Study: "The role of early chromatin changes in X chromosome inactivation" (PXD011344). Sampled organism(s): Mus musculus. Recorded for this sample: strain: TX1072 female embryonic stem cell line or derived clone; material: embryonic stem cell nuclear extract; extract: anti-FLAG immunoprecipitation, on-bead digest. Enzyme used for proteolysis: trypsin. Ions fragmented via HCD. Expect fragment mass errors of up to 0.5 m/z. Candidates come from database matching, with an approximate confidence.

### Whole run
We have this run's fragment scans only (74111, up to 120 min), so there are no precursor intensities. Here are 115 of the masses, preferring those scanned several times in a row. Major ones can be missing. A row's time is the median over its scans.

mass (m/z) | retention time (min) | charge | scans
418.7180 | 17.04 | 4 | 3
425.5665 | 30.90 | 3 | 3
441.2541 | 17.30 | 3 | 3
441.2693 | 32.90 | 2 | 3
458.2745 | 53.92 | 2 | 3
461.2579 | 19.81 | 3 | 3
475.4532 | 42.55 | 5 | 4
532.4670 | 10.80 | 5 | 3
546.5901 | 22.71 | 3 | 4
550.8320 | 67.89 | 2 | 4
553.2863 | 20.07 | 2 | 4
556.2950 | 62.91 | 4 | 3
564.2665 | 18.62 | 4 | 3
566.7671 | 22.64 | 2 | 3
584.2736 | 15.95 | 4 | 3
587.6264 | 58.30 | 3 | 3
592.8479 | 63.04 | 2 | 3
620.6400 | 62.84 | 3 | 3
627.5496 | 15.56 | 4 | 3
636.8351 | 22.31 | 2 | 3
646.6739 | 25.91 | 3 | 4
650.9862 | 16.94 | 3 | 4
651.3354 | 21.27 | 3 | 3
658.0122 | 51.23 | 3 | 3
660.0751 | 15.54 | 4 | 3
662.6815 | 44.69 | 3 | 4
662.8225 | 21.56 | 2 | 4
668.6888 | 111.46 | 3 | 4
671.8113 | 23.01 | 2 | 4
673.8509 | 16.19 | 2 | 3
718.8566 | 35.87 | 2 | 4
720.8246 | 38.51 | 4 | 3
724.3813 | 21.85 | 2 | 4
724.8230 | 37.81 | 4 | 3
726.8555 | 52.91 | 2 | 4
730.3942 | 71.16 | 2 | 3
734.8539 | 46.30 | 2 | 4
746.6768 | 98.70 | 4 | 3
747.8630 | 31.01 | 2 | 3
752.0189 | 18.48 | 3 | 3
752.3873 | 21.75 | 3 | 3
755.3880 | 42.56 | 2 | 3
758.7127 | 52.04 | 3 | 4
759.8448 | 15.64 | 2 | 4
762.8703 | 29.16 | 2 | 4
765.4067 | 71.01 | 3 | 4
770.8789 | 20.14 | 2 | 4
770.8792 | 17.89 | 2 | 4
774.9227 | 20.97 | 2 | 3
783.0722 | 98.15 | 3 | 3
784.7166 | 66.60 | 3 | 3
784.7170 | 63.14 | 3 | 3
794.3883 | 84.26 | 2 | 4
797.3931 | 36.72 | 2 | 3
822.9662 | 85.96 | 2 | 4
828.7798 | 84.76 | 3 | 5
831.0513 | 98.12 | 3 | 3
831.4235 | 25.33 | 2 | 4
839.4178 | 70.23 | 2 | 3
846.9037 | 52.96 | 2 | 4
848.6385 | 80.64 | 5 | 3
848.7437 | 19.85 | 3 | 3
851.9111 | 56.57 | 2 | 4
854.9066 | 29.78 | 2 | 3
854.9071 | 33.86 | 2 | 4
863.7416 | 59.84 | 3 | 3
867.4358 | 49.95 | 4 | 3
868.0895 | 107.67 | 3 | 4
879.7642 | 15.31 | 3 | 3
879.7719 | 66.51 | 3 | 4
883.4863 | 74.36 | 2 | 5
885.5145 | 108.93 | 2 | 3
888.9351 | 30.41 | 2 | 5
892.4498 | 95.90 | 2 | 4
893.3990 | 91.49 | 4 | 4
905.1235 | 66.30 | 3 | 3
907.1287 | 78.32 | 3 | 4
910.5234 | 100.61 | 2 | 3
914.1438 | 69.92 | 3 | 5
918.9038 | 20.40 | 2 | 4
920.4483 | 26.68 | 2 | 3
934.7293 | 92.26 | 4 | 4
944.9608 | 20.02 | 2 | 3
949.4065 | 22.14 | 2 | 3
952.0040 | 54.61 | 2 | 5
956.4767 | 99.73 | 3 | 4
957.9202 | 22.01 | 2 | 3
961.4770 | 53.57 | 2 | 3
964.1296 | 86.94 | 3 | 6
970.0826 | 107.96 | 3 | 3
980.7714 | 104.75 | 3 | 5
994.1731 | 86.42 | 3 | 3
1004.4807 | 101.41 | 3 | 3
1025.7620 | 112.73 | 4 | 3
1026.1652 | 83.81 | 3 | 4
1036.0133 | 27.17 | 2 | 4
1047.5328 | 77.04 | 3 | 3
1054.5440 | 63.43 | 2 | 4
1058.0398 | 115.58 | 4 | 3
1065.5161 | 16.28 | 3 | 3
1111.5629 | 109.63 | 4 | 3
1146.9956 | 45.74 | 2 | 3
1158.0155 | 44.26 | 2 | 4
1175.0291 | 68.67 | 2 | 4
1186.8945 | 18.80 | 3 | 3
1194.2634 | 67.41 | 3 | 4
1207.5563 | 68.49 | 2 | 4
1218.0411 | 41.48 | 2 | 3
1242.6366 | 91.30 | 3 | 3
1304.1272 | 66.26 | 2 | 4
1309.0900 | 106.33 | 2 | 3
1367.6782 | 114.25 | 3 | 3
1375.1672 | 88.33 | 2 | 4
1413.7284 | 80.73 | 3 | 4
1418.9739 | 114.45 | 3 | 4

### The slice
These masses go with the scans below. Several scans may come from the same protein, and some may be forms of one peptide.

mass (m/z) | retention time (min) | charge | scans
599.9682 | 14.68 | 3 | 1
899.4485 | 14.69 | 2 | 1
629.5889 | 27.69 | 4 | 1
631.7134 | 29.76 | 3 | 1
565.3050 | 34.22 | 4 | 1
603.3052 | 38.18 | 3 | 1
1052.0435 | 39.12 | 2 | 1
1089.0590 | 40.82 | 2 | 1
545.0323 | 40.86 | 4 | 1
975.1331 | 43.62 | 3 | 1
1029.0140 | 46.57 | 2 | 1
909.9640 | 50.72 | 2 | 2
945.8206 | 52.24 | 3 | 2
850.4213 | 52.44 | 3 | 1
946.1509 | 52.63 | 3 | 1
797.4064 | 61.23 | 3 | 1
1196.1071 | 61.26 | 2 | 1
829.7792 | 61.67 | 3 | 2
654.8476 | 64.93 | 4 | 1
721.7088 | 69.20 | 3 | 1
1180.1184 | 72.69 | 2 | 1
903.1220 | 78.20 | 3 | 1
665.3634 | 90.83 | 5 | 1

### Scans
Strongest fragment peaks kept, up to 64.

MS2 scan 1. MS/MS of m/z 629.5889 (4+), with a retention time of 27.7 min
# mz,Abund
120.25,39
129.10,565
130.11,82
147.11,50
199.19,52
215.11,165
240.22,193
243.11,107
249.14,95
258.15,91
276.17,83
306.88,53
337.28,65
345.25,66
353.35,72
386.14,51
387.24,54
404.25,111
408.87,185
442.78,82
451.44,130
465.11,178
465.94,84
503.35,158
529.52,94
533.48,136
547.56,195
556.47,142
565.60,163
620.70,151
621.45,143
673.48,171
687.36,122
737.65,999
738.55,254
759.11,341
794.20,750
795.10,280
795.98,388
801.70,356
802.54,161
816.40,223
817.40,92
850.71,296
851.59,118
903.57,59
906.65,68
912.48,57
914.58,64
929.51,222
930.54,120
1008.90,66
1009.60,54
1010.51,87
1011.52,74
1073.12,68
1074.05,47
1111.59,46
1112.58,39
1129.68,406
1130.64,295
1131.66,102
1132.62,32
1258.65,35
Matched peaks: 129.10 (y1-H2O), 147.11 (y1), 215.11 (a2), 243.11 (b2), 258.15 (y2-H2O), 276.17 (y2), 337.28 (y6++), 353.35 (b3-H2O), 387.24 (y3-NH3), 404.25 (y3), 408.87 (b7++), 503.35 (y4), 565.60 (b10++ or y10++), 673.48 (y6), 737.65 (y13++), 794.20 (y14++), 801.70 (y21+++), 802.54 (y7), 816.40 (b7), 817.40 (b7 13C), 850.71 (y15++), 903.57 (y8), 912.48 (b8-NH3), 914.58 (y16++), 929.51 (b8), 930.54 (b8 13C), 1008.90 (y18++), 1073.12 (y19++), 1129.68 (y10 or b10), 1258.65 (b11)
Sequence: IEKEGMQLISEKPETEAVVKEK, probability 99%
Protein: Spectrin beta chain, non-erythrocytic 1 (Sptbn1, Q62261)

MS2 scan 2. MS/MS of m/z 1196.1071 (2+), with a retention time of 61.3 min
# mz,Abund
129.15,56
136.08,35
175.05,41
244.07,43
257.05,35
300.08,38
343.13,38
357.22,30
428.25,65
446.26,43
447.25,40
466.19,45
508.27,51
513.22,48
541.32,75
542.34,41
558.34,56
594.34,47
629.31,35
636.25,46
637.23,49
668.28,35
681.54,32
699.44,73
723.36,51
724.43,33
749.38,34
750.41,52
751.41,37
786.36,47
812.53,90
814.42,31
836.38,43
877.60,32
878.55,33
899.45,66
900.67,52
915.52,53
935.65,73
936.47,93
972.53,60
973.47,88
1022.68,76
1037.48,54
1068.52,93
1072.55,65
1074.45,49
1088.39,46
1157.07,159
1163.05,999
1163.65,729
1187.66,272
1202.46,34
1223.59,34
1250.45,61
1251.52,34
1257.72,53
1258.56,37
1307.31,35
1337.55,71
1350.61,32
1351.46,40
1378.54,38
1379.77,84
Matched peaks: 129.15 (y1-H2O), 136.08 (immonium Y), 244.07 (b2), 428.25 (b4), 541.32 (b5), 594.34 (y5), 699.44 (b7), 723.36 (y6), 812.53 (b8), 836.38 (y7), 899.45 (b9), 973.47 (y8), 1250.45 (y10), 1251.52 (y10 13C), 1378.54 (y11)
Sequence: KDALLSALSIQNYHLECNETK picked at isotope +1, probability 85%; alternatively other, probability 15%
Protein: Spectrin beta chain, non-erythrocytic 1 (Sptbn1, Q62261)

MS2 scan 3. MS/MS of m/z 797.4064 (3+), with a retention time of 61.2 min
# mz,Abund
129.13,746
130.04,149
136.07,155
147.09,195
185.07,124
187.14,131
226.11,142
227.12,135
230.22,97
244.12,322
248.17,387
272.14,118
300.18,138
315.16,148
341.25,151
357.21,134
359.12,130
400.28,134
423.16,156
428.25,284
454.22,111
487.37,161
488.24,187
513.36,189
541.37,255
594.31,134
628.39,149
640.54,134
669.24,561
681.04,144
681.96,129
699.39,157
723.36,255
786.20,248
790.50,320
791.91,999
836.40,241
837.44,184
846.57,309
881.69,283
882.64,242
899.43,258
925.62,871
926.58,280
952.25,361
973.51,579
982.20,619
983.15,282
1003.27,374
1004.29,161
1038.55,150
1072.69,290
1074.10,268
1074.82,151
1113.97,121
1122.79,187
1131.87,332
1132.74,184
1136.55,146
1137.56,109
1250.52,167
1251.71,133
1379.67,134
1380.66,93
Matched peaks: 129.13 (y1-H2O), 136.07 (immonium Y), 147.09 (y1), 226.11 (b2-H2O), 230.22 (y2-H2O), 244.12 (b2), 248.17 (y2), 315.16 (b3), 400.28 (a4), 428.25 (b4), 487.37 (y8++), 513.36 (a5), 541.37 (b5), 594.31 (y5), 628.39 (b6), 699.39 (b7), 723.36 (y6), 836.40 (y7), 846.57 (y14++), 899.43 (b9 or b16++), 925.62 (y16++), 973.51 (y8), 982.20 (y17++), 1038.55 (y18++), 1074.10 (y19++), 1122.79 (b20++ or y20-H2O++), 1131.87 (y20++), 1136.55 (y9), 1137.56 (y9 13C), 1250.52 (y10), 1251.71 (y10 13C)
Sequence: KDALLSALSIQNYHLECNETK, probability 99%
Protein: Spectrin beta chain, non-erythrocytic 1 (Sptbn1, Q62261)

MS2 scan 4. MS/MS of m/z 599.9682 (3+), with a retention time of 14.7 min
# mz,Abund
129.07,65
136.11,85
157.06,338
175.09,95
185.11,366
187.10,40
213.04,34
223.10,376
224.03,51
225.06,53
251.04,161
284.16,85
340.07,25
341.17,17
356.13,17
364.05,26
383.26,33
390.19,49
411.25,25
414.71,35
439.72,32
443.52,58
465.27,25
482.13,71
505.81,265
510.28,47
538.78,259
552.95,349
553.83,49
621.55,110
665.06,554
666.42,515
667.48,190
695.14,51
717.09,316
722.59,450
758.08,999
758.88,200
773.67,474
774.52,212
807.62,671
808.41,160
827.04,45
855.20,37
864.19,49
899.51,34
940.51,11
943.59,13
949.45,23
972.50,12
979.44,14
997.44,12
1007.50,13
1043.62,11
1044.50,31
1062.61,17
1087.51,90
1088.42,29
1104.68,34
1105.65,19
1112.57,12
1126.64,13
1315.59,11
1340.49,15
Matched peaks: 157.06 (a2 or y1-H2O), 175.09 (y1), 185.11 (b2), 284.16 (b3), 414.71 (y10+++), 439.72 (y7++), 482.13 (y12+++), 505.81 (y13+++), 538.78 (y14+++), 552.95 (y9++), 621.55 (y10++), 665.06 (y11++), 722.59 (y12++), 758.08 (y13++), 807.62 (y14++), 864.19 (y15++), 1087.51 (y9-NH3), 1088.42 (y9-NH3 13C), 1104.68 (y9), 1105.65 (y9 13C)
Sequence: ALVADSHPESERISMR, probability 99%
Protein: Spectrin beta chain, non-erythrocytic 1 (Sptbn1, Q62261)

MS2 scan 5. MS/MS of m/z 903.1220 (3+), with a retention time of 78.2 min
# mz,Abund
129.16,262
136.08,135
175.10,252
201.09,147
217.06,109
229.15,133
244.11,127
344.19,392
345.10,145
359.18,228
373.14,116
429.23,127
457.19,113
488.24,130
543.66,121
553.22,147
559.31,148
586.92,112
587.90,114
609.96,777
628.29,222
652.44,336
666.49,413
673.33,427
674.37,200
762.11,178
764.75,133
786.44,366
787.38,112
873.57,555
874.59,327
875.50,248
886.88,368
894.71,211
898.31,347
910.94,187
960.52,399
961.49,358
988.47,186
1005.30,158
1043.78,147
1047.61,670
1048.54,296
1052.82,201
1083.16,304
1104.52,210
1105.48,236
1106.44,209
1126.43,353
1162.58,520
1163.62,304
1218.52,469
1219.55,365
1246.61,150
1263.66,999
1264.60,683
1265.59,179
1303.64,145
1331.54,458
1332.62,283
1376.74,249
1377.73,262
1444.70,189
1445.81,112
Matched peaks: 175.10 (y1), 201.09 (a2), 229.15 (b2), 344.19 (b3), 359.18 (y3), 429.23 (a4), 457.19 (b4), 488.24 (y4), 559.31 (y5), 609.96 (b10++), 666.49 (b11++), 673.33 (y6), 674.37 (y6 13C), 786.44 (y7), 787.38 (y7 13C), 873.57 (y8), 960.52 (y9), 988.47 (y18++), 1043.78 (y19-H2O++), 1047.61 (y10), 1048.54 (y10 13C), 1052.82 (y19++), 1104.52 (b9), 1126.43 (y20++), 1162.58 (y11), 1163.62 (y11 13C), 1218.52 (b10), 1219.55 (b10 13C), 1246.61 (y12-NH3), 1263.66 (y12), 1264.60 (y12 13C), 1303.64 (a11), 1331.54 (b11), 1332.62 (b11 13C), 1376.74 (y13), 1377.73 (y13 13C), 1444.70 (b12), 1445.81 (b12 13C)
Sequence: IDDIFERSQNIITDSSSLNAEAIR, probability 99%
Protein: Spectrin beta chain, non-erythrocytic 1 (Sptbn1, Q62261)

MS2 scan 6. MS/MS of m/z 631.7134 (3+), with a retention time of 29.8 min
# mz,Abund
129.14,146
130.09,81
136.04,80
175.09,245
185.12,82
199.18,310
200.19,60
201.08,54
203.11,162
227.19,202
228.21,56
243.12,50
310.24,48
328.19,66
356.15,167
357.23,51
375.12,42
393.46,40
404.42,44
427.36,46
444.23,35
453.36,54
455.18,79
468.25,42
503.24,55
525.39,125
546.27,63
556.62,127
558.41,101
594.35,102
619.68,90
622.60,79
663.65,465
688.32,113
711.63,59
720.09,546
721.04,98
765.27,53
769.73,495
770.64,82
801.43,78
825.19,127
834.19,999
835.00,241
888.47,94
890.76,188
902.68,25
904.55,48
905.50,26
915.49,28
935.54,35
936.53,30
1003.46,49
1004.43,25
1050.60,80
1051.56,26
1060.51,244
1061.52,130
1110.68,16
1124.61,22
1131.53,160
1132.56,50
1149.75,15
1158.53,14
Matched peaks: 175.09 (y1), 199.18 (a2), 227.19 (b2), 356.15 (b3), 357.23 (b3 13C), 444.23 (y4-NH3), 455.18 (b4), 556.62 (y15+++), 558.41 (y5), 594.35 (y16+++), 619.68 (y11++), 663.65 (y12++), 720.09 (y13++), 769.73 (y14++), 825.19 (y15-H2O++), 834.19 (y15++), 890.76 (y16++), 1110.68 (b10)
Sequence: LLEVLSGERLPKPTKGR, probability 99%
Protein: Spectrin beta chain, non-erythrocytic 1 (Sptbn1, Q62261)

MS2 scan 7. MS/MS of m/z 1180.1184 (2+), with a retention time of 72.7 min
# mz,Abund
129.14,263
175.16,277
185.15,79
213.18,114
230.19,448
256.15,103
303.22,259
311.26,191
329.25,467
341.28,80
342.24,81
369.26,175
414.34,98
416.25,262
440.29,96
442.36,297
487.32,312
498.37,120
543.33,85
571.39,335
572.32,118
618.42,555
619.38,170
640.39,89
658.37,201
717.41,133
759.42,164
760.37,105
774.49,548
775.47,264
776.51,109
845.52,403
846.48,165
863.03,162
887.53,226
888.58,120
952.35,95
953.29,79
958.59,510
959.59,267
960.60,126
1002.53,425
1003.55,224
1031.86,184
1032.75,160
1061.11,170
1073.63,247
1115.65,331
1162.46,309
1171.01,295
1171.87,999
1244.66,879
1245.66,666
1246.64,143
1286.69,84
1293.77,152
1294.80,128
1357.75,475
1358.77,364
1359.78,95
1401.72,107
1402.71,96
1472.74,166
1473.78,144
Matched peaks: 175.16 (y1), 213.18 (b2-NH3), 230.19 (b2), 303.22 (y2), 311.26 (b3-H2O), 329.25 (b3), 414.34 (a4), 416.25 (y3), 442.36 (b4), 487.32 (y4), 543.33 (a5), 571.39 (b5), 572.32 (b5 13C), 618.42 (y5), 619.38 (y5 13C), 640.39 (b6-H2O), 658.37 (b6), 717.41 (y6), 759.42 (b7), 760.37 (b7 13C), 774.49 (y7), 775.47 (y7 13C), 845.52 (y8), 846.48 (y8 13C), 887.53 (b8), 888.58 (b8 13C), 958.59 (y9), 959.59 (y9 13C), 1002.53 (b9), 1003.55 (b9 13C), 1073.63 (y10), 1115.65 (b10), 1171.01 (precursor-H2O++), 1244.66 (y12), 1245.66 (y12 13C), 1286.69 (b12), 1357.75 (y13), 1358.77 (y13 13C), 1401.72 (b13), 1402.71 (b13 13C), 1472.74 (y14), 1473.78 (y14 13C)
Sequence: TKVIESTQDLGNDLAGVMALQR, probability 99%
Protein: Spectrin beta chain, non-erythrocytic 1 (Sptbn1, Q62261)

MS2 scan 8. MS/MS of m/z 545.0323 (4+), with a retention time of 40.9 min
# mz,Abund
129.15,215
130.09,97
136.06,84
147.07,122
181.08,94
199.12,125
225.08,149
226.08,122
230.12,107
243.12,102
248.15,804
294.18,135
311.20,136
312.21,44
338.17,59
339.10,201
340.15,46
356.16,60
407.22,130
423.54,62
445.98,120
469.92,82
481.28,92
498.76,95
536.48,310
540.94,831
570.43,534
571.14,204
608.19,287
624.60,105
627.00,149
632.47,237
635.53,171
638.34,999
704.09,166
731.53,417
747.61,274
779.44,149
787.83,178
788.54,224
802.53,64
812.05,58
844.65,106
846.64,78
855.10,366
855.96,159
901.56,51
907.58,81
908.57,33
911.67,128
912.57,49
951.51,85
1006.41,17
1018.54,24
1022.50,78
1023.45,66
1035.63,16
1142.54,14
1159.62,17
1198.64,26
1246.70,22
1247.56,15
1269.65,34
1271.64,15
Matched peaks: 129.15 (y1-H2O), 136.06 (immonium Y), 147.07 (y1), 225.08 (b2-H2O), 230.12 (y2-H2O), 243.12 (b2), 248.15 (y2), 338.17 (b3-H2O), 339.10 (b3-NH3), 356.16 (b3), 469.92 (y11+++), 481.28 (b9-H2O++), 498.76 (y12+++), 570.43 (y14+++), 608.19 (y15+++), 632.47 (y5), 635.53 (y10++), 704.09 (y11++), 747.61 (y12++), 779.44 (y6), 802.53 (y13-H2O++), 855.10 (y14++), 907.58 (y7), 911.67 (y15++), 1018.54 (y8-NH3), 1035.63 (y8), 1142.54 (b10), 1198.64 (y9), 1269.65 (y10)
Sequence: QNLLSQSHAYQQFLRDTK, probability 99%
Protein: Spectrin beta chain, non-erythrocytic 1 (Sptbn1, Q62261)

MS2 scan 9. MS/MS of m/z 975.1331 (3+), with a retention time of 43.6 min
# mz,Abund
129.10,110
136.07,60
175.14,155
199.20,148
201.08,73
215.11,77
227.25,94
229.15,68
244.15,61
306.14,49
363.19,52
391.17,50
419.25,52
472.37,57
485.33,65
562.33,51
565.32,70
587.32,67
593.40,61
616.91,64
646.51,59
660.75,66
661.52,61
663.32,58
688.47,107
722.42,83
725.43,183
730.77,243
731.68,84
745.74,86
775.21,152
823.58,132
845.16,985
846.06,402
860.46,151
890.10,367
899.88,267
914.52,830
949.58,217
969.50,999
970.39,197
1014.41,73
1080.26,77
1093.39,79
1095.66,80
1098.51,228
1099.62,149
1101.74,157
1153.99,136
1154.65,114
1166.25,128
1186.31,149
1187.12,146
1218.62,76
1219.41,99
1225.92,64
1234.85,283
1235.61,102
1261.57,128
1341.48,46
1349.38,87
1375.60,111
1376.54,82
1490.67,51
Matched peaks: 136.07 (immonium Y), 175.14 (y1), 199.20 (a2), 227.25 (b2), 306.14 (y2), 363.19 (y5++), 485.33 (y7++), 562.33 (y4), 565.32 (a5), 593.40 (b5), 660.75 (b11++), 688.47 (y10++), 722.42 (b6), 725.43 (y5), 745.74 (y11++), 775.21 (b13++), 899.88 (y21+++), 949.58 (b8), 969.50 (y7), 970.39 (y7 13C), 1098.51 (y8), 1099.62 (y8 13C), 1101.74 (y17++), 1166.25 (y18++), 1234.85 (y19++), 1261.57 (y9), 1349.38 (y21++), 1375.60 (y10), 1376.54 (y10 13C), 1490.67 (y11)
Sequence: LLTQHENIKNEIDNYEEDYQKMR, probability 99%
Protein: Spectrin beta chain, non-erythrocytic 1 (Sptbn1, Q62261)

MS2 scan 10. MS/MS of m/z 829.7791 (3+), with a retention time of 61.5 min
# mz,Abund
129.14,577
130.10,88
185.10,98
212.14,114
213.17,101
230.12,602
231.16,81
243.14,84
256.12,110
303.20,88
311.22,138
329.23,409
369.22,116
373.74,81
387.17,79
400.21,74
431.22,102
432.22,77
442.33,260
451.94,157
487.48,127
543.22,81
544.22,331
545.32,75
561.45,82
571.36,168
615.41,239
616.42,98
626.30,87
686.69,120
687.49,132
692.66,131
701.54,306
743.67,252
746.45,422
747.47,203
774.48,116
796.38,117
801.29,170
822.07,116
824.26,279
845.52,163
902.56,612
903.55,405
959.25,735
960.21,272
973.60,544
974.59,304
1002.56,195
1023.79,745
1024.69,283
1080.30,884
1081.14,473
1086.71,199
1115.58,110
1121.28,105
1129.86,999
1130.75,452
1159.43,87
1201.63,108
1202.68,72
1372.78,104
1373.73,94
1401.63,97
Against scan 7, this peptide measures about 128.09 Da heavier. The peaks in common include scan 7's b2, b3, b4, b5, b9, b10 and b13. Moved by the same mass: scan 7's y1 to 303.20 (y2 here), y2 to 431.22 (y3 here), y4 to 615.41 (y5 here), y5 to 746.45 (y6 here), y6 to 845.52 (y7 here).
Matched peaks: 129.14 (y1-H2O), 212.14 (b2-H2O), 230.12 (b2), 303.20 (y2), 311.22 (b3-H2O), 329.23 (b3), 373.74 (y6++), 431.22 (y3), 442.33 (b4), 451.94 (y8++), 487.48 (y9++), 544.22 (y4 or y10++), 571.36 (b5), 615.41 (y5), 616.42 (y5 13C), 701.54 (b13++), 743.67 (y14++), 746.45 (y6), 747.47 (y6 13C), 796.38 (y22+++), 801.29 (y15++), 822.07 (b16++), 845.52 (y7), 902.56 (y8), 903.55 (y8 13C), 959.25 (y18++), 973.60 (y9), 974.59 (y9 13C), 1002.56 (b9), 1023.79 (y19++), 1080.30 (y20++), 1086.71 (y10), 1115.58 (b10), 1129.86 (y21++), 1201.63 (y11), 1202.68 (y11 13C), 1372.78 (y13), 1373.73 (y13 13C), 1401.63 (b13)
Sequence: TKVIESTQDLGNDLAGVMALQRK, probability 99%
Protein: Spectrin beta chain, non-erythrocytic 1 (Sptbn1, Q62261)

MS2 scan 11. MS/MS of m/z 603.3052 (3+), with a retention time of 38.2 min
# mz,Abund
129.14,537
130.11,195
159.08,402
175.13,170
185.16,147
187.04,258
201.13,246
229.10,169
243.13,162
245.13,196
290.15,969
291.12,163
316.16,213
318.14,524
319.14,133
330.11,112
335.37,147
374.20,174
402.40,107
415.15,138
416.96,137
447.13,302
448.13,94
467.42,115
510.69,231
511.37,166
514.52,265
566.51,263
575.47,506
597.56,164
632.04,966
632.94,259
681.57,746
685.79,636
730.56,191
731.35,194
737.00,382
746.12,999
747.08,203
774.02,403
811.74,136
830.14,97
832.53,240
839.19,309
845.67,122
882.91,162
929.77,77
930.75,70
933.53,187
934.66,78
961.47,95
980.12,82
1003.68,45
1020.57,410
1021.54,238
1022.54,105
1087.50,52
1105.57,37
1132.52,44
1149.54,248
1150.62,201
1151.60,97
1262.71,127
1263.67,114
Matched peaks: 159.08 (immonium W), 175.13 (y1), 290.15 (a2), 318.14 (b2), 374.20 (y3), 416.96 (y7++), 447.13 (b3), 448.13 (b3 13C), 467.42 (y8++), 510.69 (y9++), 575.47 (y10++), 597.56 (precursor-H2O+++), 632.04 (y11++), 681.57 (y12++), 731.35 (y6), 737.00 (y13-H2O++), 746.12 (y13++), 832.53 (y7), 839.19 (y14++), 933.53 (y8), 934.66 (y8 13C), 1020.57 (y9), 1021.54 (y9 13C), 1132.52 (y10-NH3), 1149.54 (y10), 1150.62 (y10 13C), 1262.71 (y11), 1263.67 (y11 13C)
Sequence: MWEVLESTTQTKAQR, probability 99%
Protein: Spectrin beta chain, non-erythrocytic 1 (Sptbn1, Q62261)

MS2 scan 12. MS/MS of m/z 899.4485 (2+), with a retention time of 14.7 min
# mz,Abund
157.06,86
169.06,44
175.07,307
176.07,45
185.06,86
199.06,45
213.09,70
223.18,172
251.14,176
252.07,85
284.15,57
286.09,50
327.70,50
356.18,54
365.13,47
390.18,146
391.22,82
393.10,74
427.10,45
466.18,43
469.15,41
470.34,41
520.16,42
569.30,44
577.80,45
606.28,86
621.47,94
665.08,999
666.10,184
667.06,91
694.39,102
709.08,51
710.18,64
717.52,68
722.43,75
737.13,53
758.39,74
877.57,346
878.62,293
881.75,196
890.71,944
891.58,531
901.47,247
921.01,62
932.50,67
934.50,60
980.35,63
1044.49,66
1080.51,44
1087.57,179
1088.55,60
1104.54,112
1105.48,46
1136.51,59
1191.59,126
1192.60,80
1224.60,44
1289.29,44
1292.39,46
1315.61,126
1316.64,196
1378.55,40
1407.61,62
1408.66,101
Same neutral mass as scan 4, in a different charge state and at about the same time. Recurring here: scan 4's b2, b3, y1, y9, y10++, y11++ and y12++.
Matched peaks: 157.06 (y1-H2O or a2), 175.07 (y1), 185.06 (b2), 284.15 (b3), 393.10 (y3), 470.34 (b5), 621.47 (y10++), 665.08 (y11++), 694.39 (b7), 722.43 (y12++), 890.71 (precursor-H2O++), 1087.57 (y9-NH3), 1088.55 (y9-NH3 13C), 1104.54 (y9), 1105.48 (y9 13C), 1136.51 (b11), 1224.60 (y10-NH3)
Sequence: ALVADSHPESERISMR, probability 99%
Protein: Spectrin beta chain, non-erythrocytic 1 (Sptbn1, Q62261)

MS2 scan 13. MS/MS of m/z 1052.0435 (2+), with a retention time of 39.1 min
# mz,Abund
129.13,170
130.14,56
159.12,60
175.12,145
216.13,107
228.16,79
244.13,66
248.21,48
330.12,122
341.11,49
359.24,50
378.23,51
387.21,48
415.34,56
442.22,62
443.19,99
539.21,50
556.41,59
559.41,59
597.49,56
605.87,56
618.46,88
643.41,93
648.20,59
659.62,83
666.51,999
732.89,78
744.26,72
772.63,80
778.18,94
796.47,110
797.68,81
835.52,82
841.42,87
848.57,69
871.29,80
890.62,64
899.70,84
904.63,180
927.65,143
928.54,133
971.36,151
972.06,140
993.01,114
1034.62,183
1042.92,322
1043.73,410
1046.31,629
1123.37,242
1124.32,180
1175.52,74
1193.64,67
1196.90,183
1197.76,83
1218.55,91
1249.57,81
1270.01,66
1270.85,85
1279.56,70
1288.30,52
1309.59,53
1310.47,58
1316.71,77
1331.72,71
Matched peaks: 175.12 (y1), 216.13 (b2), 330.12 (b3), 415.34 (a4), 442.22 (y3-NH3), 443.19 (b4), 539.21 (b5-NH3), 556.41 (b5), 643.41 (y5), 666.51 (y12++), 772.63 (y6 or b7), 841.42 (b8-H2O), 1042.92 (precursor-H2O++)
Sequence: SQNIITDSSSLNAEAIRQR, probability 90%
Protein: Spectrin beta chain, non-erythrocytic 1 (Sptbn1, Q62261)

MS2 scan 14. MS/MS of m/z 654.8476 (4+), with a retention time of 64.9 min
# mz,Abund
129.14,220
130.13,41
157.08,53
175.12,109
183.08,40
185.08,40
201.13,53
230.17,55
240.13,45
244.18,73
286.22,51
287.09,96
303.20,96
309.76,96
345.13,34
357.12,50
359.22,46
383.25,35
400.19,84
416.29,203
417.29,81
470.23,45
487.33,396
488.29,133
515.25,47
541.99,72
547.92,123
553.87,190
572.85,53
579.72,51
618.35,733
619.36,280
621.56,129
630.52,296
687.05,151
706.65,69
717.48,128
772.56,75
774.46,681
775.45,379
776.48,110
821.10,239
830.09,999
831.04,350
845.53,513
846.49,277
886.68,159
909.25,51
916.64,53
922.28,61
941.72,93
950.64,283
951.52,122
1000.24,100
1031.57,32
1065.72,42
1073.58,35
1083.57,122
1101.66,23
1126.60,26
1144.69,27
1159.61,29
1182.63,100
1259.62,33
Against scan 7, this peptide measures about 257.14 Da heavier. The peaks in common include that scan's y1, y2, y3, y5, y6, y7, y8 and y10. Shifted by that mass: that scan's b8 to 1144.69 (b10 here), b9 to 1259.62 (b11 here).
Matched peaks: 157.08 (y1-H2O), 175.12 (y1), 230.17 (a2), 240.13 (b2-H2O), 286.22 (y2-NH3), 303.20 (y2), 309.76 (y5++), 359.22 (b3), 416.29 (y3), 487.33 (y4 or b4), 553.87 (b15+++), 572.85 (b10++), 618.35 (y5), 619.36 (y5 13C), 630.52 (b11++), 687.05 (b12++), 717.48 (y6), 772.56 (b14++), 774.46 (y7), 775.45 (y7 13C), 821.10 (b15-H2O++), 830.09 (b15++), 845.53 (y8), 846.49 (y8 13C), 886.68 (b16++), 922.28 (b17++), 941.72 (b18-H2O++), 950.64 (b18++ or y18-H2O++), 1000.24 (b19++), 1073.58 (y10), 1126.60 (b10-H2O), 1144.69 (b10), 1259.62 (b11)
Sequence: EKTKVIESTQDLGNDLAGVMALQR, probability 99%
Protein: Spectrin beta chain, non-erythrocytic 1 (Sptbn1, Q62261)

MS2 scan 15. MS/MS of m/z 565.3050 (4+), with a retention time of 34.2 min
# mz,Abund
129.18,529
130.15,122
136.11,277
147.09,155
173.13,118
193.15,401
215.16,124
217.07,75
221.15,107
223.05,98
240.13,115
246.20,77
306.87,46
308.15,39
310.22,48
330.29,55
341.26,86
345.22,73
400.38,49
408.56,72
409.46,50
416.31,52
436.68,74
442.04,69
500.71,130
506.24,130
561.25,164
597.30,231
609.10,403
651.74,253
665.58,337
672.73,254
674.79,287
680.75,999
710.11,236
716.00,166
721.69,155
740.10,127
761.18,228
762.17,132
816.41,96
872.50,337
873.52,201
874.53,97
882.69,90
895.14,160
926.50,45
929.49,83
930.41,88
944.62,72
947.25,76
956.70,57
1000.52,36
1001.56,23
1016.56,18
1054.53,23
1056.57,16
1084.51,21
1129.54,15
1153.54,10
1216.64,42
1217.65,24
Relative to scan 1, this peptide measures about 257.14 Da lighter. Shared peaks include scan 1's b7, b8 and y1. Shifted by that mass, divided by the ion's charge: scan 1's y4 to 246.20 (y2 here), y6 to 416.31 (y4 here), y13++ to 609.10 (y11++ here), y14++ to 665.58 (y12++ here), y19++ to 944.62 (y17++ here).
Matched peaks: 129.18 (y1-H2O), 147.09 (y1), 173.13 (y3++), 215.16 (a2), 246.20 (y2), 345.22 (y3), 416.31 (y4), 436.68 (y8++), 500.71 (y9++), 609.10 (y11++), 665.58 (y12++), 672.73 (y18+++), 716.00 (y19+++), 816.41 (b7), 872.50 (y8), 873.52 (y8 13C), 929.49 (b8), 944.62 (y17++), 1000.52 (y9), 1001.56 (y9 13C), 1216.64 (y11), 1217.65 (y11 13C)
Sequence: IEKEGMQLISEKPETEAVVK, probability 99%
Protein: Spectrin beta chain, non-erythrocytic 1 (Sptbn1, Q62261)

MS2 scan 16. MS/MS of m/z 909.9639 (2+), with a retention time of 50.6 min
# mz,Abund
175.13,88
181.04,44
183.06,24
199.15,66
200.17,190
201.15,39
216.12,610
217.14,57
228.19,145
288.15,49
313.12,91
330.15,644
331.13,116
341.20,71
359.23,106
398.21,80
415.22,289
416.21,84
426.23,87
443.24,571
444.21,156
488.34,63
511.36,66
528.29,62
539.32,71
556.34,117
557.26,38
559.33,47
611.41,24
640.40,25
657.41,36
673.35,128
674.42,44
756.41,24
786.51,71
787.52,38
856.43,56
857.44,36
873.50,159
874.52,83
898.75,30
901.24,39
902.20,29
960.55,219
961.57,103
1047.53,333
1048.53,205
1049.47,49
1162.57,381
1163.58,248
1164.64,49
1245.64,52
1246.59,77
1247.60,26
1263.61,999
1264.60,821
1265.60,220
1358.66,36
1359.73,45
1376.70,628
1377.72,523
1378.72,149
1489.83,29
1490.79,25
Relative to scan 13, the neutral mass is about 284.16 Da lighter. Shared peaks include scan 13's b2, b3, b4, b5 and y1. Shifted by that mass: scan 13's y5 to 359.23 (y3 here).
Matched peaks: 175.13 (y1), 199.15 (b2-NH3), 216.12 (b2), 288.15 (y2), 313.12 (b3-NH3), 330.15 (b3), 341.20 (y3-H2O), 359.23 (y3), 415.22 (a4), 426.23 (b4-NH3), 443.24 (b4), 444.21 (b4 13C), 488.34 (y4), 528.29 (a5), 539.32 (b5-NH3), 556.34 (b5), 557.26 (b5 13C), 559.33 (y5), 640.40 (b6-NH3), 657.41 (b6), 673.35 (y6), 674.42 (y6 13C), 786.51 (y7), 787.52 (y7 13C), 856.43 (y8-NH3), 857.44 (y8-NH3 13C), 873.50 (y8), 874.52 (y8 13C), 960.55 (y9), 961.57 (y9 13C), 1047.53 (y10), 1048.53 (y10 13C), 1162.57 (y11), 1163.58 (y11 13C), 1245.64 (y12-H2O), 1246.59 (y12-NH3), 1247.60 (y12-NH3 13C), 1263.61 (y12), 1264.60 (y12 13C), 1358.66 (y13-H2O), 1359.73 (y13-NH3), 1376.70 (y13), 1377.72 (y13 13C), 1489.83 (y14), 1490.79 (y14 13C)
Sequence: SQNIITDSSSLNAEAIR, probability 99%
Protein: Spectrin beta chain, non-erythrocytic 1 (Sptbn1, Q62261)

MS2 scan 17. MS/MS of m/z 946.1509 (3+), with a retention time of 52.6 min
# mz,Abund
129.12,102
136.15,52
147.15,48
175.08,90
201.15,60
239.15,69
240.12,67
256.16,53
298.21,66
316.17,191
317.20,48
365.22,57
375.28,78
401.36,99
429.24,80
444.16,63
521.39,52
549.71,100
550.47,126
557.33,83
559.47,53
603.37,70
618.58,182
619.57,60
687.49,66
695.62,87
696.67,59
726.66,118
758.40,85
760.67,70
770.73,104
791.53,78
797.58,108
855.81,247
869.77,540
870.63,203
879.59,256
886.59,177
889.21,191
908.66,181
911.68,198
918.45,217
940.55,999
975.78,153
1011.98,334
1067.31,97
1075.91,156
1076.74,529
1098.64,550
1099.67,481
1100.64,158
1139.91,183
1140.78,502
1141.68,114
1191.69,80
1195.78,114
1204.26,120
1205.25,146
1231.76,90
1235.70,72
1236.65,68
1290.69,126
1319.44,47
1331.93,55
Matched peaks: -
Sequence: unidentified

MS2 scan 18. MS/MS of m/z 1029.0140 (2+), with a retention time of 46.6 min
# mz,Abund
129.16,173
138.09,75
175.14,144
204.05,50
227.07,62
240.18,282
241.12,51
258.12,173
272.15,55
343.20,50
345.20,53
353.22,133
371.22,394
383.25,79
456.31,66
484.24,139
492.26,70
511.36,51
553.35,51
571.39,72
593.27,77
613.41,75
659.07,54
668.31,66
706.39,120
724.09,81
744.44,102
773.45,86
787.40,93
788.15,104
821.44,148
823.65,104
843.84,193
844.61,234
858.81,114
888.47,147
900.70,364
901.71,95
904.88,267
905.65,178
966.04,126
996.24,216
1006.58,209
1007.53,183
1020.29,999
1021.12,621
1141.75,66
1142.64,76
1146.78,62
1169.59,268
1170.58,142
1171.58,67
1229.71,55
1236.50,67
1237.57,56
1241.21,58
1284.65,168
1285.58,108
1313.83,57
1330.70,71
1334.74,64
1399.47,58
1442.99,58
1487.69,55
Matched peaks: 175.14 (y1), 240.18 (b2-H2O), 258.12 (b2), 343.20 (a3), 353.22 (b3-H2O), 371.22 (b3), 456.31 (a4), 484.24 (b4), 492.26 (y4), 553.35 (b5-H2O), 571.39 (b5), 593.27 (y5), 706.39 (y6), 773.45 (b7), 787.40 (y14++), 821.44 (y7), 843.84 (y15++), 888.47 (b8), 900.70 (y16++), 1006.58 (y9), 1020.29 (precursor-H2O++), 1169.59 (y10), 1170.58 (y10 13C), 1236.50 (b11), 1237.57 (b11 13C), 1284.65 (y11), 1285.58 (y11 13C), 1334.74 (b12-NH3)
Sequence: EKILSSDDYGKDLTSVMR, probability 99%
Protein: Spectrin beta chain, non-erythrocytic 1 (Sptbn1, Q62261)

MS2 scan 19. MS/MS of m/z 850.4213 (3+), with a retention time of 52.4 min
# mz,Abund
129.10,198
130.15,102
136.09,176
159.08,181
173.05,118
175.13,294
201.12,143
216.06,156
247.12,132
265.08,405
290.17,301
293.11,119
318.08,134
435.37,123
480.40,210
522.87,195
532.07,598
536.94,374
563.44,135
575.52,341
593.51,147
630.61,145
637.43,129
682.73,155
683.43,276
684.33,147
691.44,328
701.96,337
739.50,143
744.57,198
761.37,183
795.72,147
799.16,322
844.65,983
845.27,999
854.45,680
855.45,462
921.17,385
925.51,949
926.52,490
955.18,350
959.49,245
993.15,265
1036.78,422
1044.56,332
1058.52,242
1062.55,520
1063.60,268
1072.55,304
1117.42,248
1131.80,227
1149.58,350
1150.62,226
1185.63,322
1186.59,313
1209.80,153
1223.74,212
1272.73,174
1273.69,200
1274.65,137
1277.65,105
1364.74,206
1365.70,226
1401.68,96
Matched peaks: 136.09 (immonium Y), 159.08 (immonium W), 175.13 (y1), 290.17 (a2), 318.08 (b2), 435.37 (y3), 480.40 (b7++), 532.07 (y8++), 536.94 (b8++), 563.44 (y4), 575.52 (y9++), 593.51 (b9++), 682.73 (y11++), 691.44 (y5), 701.96 (y17+++), 739.50 (y12++), 744.57 (b12++), 844.65 (precursor-H2O+++), 845.27 (b6), 854.45 (y6), 855.45 (y6 13C), 921.17 (b15-H2O++), 925.51 (y7), 926.52 (y7 13C), 959.49 (b7), 1044.56 (y8-H2O), 1062.55 (y8), 1063.60 (y8 13C), 1072.55 (b8), 1131.80 (b18++), 1149.58 (y9), 1150.62 (y9 13C), 1185.63 (b9), 1209.80 (y19++), 1272.73 (b10), 1277.65 (y10), 1364.74 (y11)
Sequence: MWENRQNLLSQSHAYQQFLR, probability 99%
Protein: Spectrin beta chain, non-erythrocytic 1 (Sptbn1, Q62261)

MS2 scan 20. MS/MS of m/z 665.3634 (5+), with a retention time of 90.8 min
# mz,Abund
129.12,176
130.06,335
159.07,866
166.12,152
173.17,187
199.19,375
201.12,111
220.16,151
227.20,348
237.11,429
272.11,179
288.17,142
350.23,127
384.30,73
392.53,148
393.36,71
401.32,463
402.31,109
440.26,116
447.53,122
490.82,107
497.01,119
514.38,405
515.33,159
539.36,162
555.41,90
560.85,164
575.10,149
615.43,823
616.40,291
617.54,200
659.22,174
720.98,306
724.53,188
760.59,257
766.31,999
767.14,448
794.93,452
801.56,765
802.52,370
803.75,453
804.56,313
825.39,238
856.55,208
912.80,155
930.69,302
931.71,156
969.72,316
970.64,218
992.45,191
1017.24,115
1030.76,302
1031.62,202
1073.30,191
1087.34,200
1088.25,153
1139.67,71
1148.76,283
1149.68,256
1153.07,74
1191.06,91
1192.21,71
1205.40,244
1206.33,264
Matched peaks: 159.07 (immonium W), 201.12 (y3++), 237.11 (b2), 288.17 (y2), 350.23 (b3), 384.30 (y3-NH3), 401.32 (y3), 402.31 (y3 13C), 514.38 (y4), 515.33 (y4 13C), 560.85 (b10++), 615.43 (y5), 616.40 (y5 13C), 724.53 (b13++), 766.31 (b21+++), 801.56 (y6), 802.52 (y6 13C), 803.75 (b22+++), 1139.67 (b21-H2O++), 1148.76 (b21++), 1205.40 (b22++)
Sequence: VHLENMGSHDIVDGNHRLTLGLIWTIILR, probability 90%
Protein: Spectrin beta chain, non-erythrocytic 1 (Sptbn1, Q62261)

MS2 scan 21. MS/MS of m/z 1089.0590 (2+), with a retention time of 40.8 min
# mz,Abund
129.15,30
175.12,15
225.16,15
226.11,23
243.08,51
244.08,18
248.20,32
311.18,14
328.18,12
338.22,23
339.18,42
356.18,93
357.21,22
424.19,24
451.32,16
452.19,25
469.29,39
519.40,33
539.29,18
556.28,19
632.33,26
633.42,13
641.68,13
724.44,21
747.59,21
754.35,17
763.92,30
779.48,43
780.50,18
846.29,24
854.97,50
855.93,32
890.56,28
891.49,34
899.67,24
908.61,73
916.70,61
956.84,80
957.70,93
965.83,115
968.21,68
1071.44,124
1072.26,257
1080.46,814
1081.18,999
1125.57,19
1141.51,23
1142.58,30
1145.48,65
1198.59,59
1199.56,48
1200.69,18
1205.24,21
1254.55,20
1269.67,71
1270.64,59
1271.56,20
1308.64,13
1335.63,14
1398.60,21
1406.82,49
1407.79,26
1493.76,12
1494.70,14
The same neutral mass as scan 8, at another charge and at about the same time. The peaks in common include scan 8's b10, y2, y5, y6, y9, y10, y12++ and y14++.
Matched peaks: 129.15 (y1-H2O), 225.16 (b2-H2O), 226.11 (b2-NH3), 243.08 (b2), 248.20 (y2), 328.18 (a3), 338.22 (b3-H2O), 339.18 (b3-NH3), 356.18 (b3), 357.21 (b3 13C), 451.32 (b4-H2O), 452.19 (b4-NH3), 469.29 (b4), 519.40 (y4), 539.29 (b5-NH3), 556.28 (b5), 632.33 (y5), 633.42 (y5 13C), 747.59 (y12++), 754.35 (b7-NH3), 779.48 (y6), 780.50 (y6 13C), 854.97 (y14++), 891.49 (b8-NH3), 908.61 (b8), 956.84 (b16-H2O++ or b16-NH3++), 965.83 (b16++), 968.21 (y16++), 1080.46 (precursor-H2O++), 1125.57 (b10-NH3), 1142.58 (b10), 1198.59 (y9), 1199.56 (y9 13C), 1269.67 (y10), 1270.64 (b11), 1271.56 (b11 13C), 1398.60 (b12), 1406.82 (y11), 1407.79 (y11 13C)
Sequence: QNLLSQSHAYQQFLRDTK, probability 99%
Protein: Spectrin beta chain, non-erythrocytic 1 (Sptbn1, Q62261)

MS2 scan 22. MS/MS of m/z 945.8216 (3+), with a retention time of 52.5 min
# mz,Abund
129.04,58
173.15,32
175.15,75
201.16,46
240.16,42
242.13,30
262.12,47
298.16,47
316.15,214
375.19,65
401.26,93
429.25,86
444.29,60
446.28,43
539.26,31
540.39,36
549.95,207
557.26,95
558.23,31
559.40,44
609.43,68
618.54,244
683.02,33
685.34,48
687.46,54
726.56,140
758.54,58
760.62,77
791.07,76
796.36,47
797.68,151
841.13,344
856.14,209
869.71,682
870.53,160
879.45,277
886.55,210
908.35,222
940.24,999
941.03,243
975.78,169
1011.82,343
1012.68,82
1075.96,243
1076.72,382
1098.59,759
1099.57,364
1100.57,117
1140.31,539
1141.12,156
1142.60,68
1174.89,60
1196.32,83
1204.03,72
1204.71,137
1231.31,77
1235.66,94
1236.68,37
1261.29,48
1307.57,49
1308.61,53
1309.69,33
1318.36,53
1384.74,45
Matched peaks: 173.15 (a2), 175.15 (y1), 201.16 (b2), 262.12 (y2), 298.16 (b3-H2O), 316.15 (b3), 375.19 (y3), 401.26 (a4), 429.25 (b4), 539.26 (b5-H2O), 540.39 (b5-NH3), 549.95 (y10++), 557.26 (b5), 558.23 (b5 13C), 559.40 (y5), 618.54 (y11++), 683.02 (y12++), 685.34 (b6), 687.46 (y6), 726.56 (y13++), 758.54 (y7), 760.62 (y20+++), 791.07 (y14++), 796.36 (b7-H2O), 841.13 (y22+++), 869.71 (b15++), 879.45 (y23+++), 886.55 (y8), 908.35 (y24+++), 940.24 (precursor-H2O+++), 975.78 (b17++), 1011.82 (y18++), 1075.96 (y19++), 1098.59 (y10), 1099.57 (y10 13C), 1140.31 (y20++), 1142.60 (b10), 1174.89 (b21++), 1204.03 (y21++), 1231.31 (b22++), 1235.66 (y11), 1236.68 (y11 13C), 1318.36 (y23++), 1384.74 (b12)
Sequence: LSDLQKEAEKLESEHPDQAQAILSR, probability 99%
Protein: Spectrin beta chain, non-erythrocytic 1 (Sptbn1, Q62261)

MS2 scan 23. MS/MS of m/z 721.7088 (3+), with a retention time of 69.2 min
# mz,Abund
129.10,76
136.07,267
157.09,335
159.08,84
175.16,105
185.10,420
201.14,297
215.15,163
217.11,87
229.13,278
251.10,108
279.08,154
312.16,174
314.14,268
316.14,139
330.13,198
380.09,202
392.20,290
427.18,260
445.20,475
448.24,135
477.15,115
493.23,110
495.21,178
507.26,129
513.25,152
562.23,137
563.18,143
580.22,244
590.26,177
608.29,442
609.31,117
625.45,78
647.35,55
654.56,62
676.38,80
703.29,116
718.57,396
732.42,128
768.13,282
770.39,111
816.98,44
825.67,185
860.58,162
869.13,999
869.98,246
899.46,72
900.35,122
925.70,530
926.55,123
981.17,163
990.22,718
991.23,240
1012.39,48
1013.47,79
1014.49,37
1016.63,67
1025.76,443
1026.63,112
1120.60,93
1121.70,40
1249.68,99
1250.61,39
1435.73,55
Matched peaks: 157.09 (a2 or y1-H2O), 159.08 (immonium W), 175.16 (y1), 185.10 (b2), 314.14 (b3), 316.14 (y5++), 427.18 (b4), 513.25 (y4-NH3 or b9-H2O++), 625.45 (y10++), 718.57 (y11++), 732.42 (y6), 768.13 (y12++), 825.67 (y13++), 860.58 (y7), 869.13 (y14++), 925.70 (y15++), 981.17 (y16-H2O++), 990.22 (y16++), 1016.63 (y17-H2O++), 1025.76 (y17++), 1120.60 (y9), 1121.70 (y9 13C), 1249.68 (y10), 1250.61 (y10 13C), 1435.73 (y11)
Sequence: LAEISDVWEEMKTTLKNR, probability 99%
Protein: Spectrin beta chain, non-erythrocytic 1 (Sptbn1, Q62261)

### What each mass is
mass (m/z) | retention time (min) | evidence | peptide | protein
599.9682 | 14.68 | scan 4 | ALVADSHPESERISMR | Sptbn1
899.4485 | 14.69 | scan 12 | ALVADSHPESERISMR | Sptbn1
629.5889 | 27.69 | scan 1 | IEKEGMQLISEKPETEAVVKEK | Sptbn1
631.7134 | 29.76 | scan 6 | LLEVLSGERLPKPTKGR | Sptbn1
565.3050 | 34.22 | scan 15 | IEKEGMQLISEKPETEAVVK | Sptbn1
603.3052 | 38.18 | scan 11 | MWEVLESTTQTKAQR | Sptbn1
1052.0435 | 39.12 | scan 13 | SQNIITDSSSLNAEAIRQR | Sptbn1
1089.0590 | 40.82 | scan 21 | QNLLSQSHAYQQFLRDTK | Sptbn1
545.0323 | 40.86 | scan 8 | QNLLSQSHAYQQFLRDTK | Sptbn1
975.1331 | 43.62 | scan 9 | LLTQHENIKNEIDNYEEDYQKMR | Sptbn1
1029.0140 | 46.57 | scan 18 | EKILSSDDYGKDLTSVMR | Sptbn1
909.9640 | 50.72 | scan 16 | SQNIITDSSSLNAEAIR | Sptbn1
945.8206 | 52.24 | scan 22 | LSDLQKEAEKLESEHPDQAQAILSR | Sptbn1
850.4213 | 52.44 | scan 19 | MWENRQNLLSQSHAYQQFLR | Sptbn1
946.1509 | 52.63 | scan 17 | not assigned | -
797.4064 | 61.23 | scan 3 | KDALLSALSIQNYHLECNETK | Sptbn1
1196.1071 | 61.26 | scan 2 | KDALLSALSIQNYHLECNETK picked at isotope +1 | Sptbn1
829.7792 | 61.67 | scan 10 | TKVIESTQDLGNDLAGVMALQRK | Sptbn1
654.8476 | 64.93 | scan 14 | EKTKVIESTQDLGNDLAGVMALQR | Sptbn1
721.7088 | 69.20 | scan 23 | LAEISDVWEEMKTTLKNR | Sptbn1
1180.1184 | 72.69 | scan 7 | TKVIESTQDLGNDLAGVMALQR | Sptbn1
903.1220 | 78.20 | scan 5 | IDDIFERSQNIITDSSSLNAEAIR | Sptbn1
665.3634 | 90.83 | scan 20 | VHLENMGSHDIVDGNHRLTLGLIWTIILR | Sptbn1

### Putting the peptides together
- Scans 1, 2, 3, 4, 5, 6, 7, 8, 9, 10, 11, 12, 13, 14, 15, 16, 18, 19, 20, 21, 22 and 23: 19 peptides of Spectrin beta chain, non-erythrocytic 1 (Sptbn1, Q62261). These scans cover residues 91-107, 128-156, 658-675, 948-968, 973-997, 1012-1054, 1100-1122, 1157-1179, 1333-1354, 1361-1375, 1541-1566 and 1657-1672 of its 2363 residues.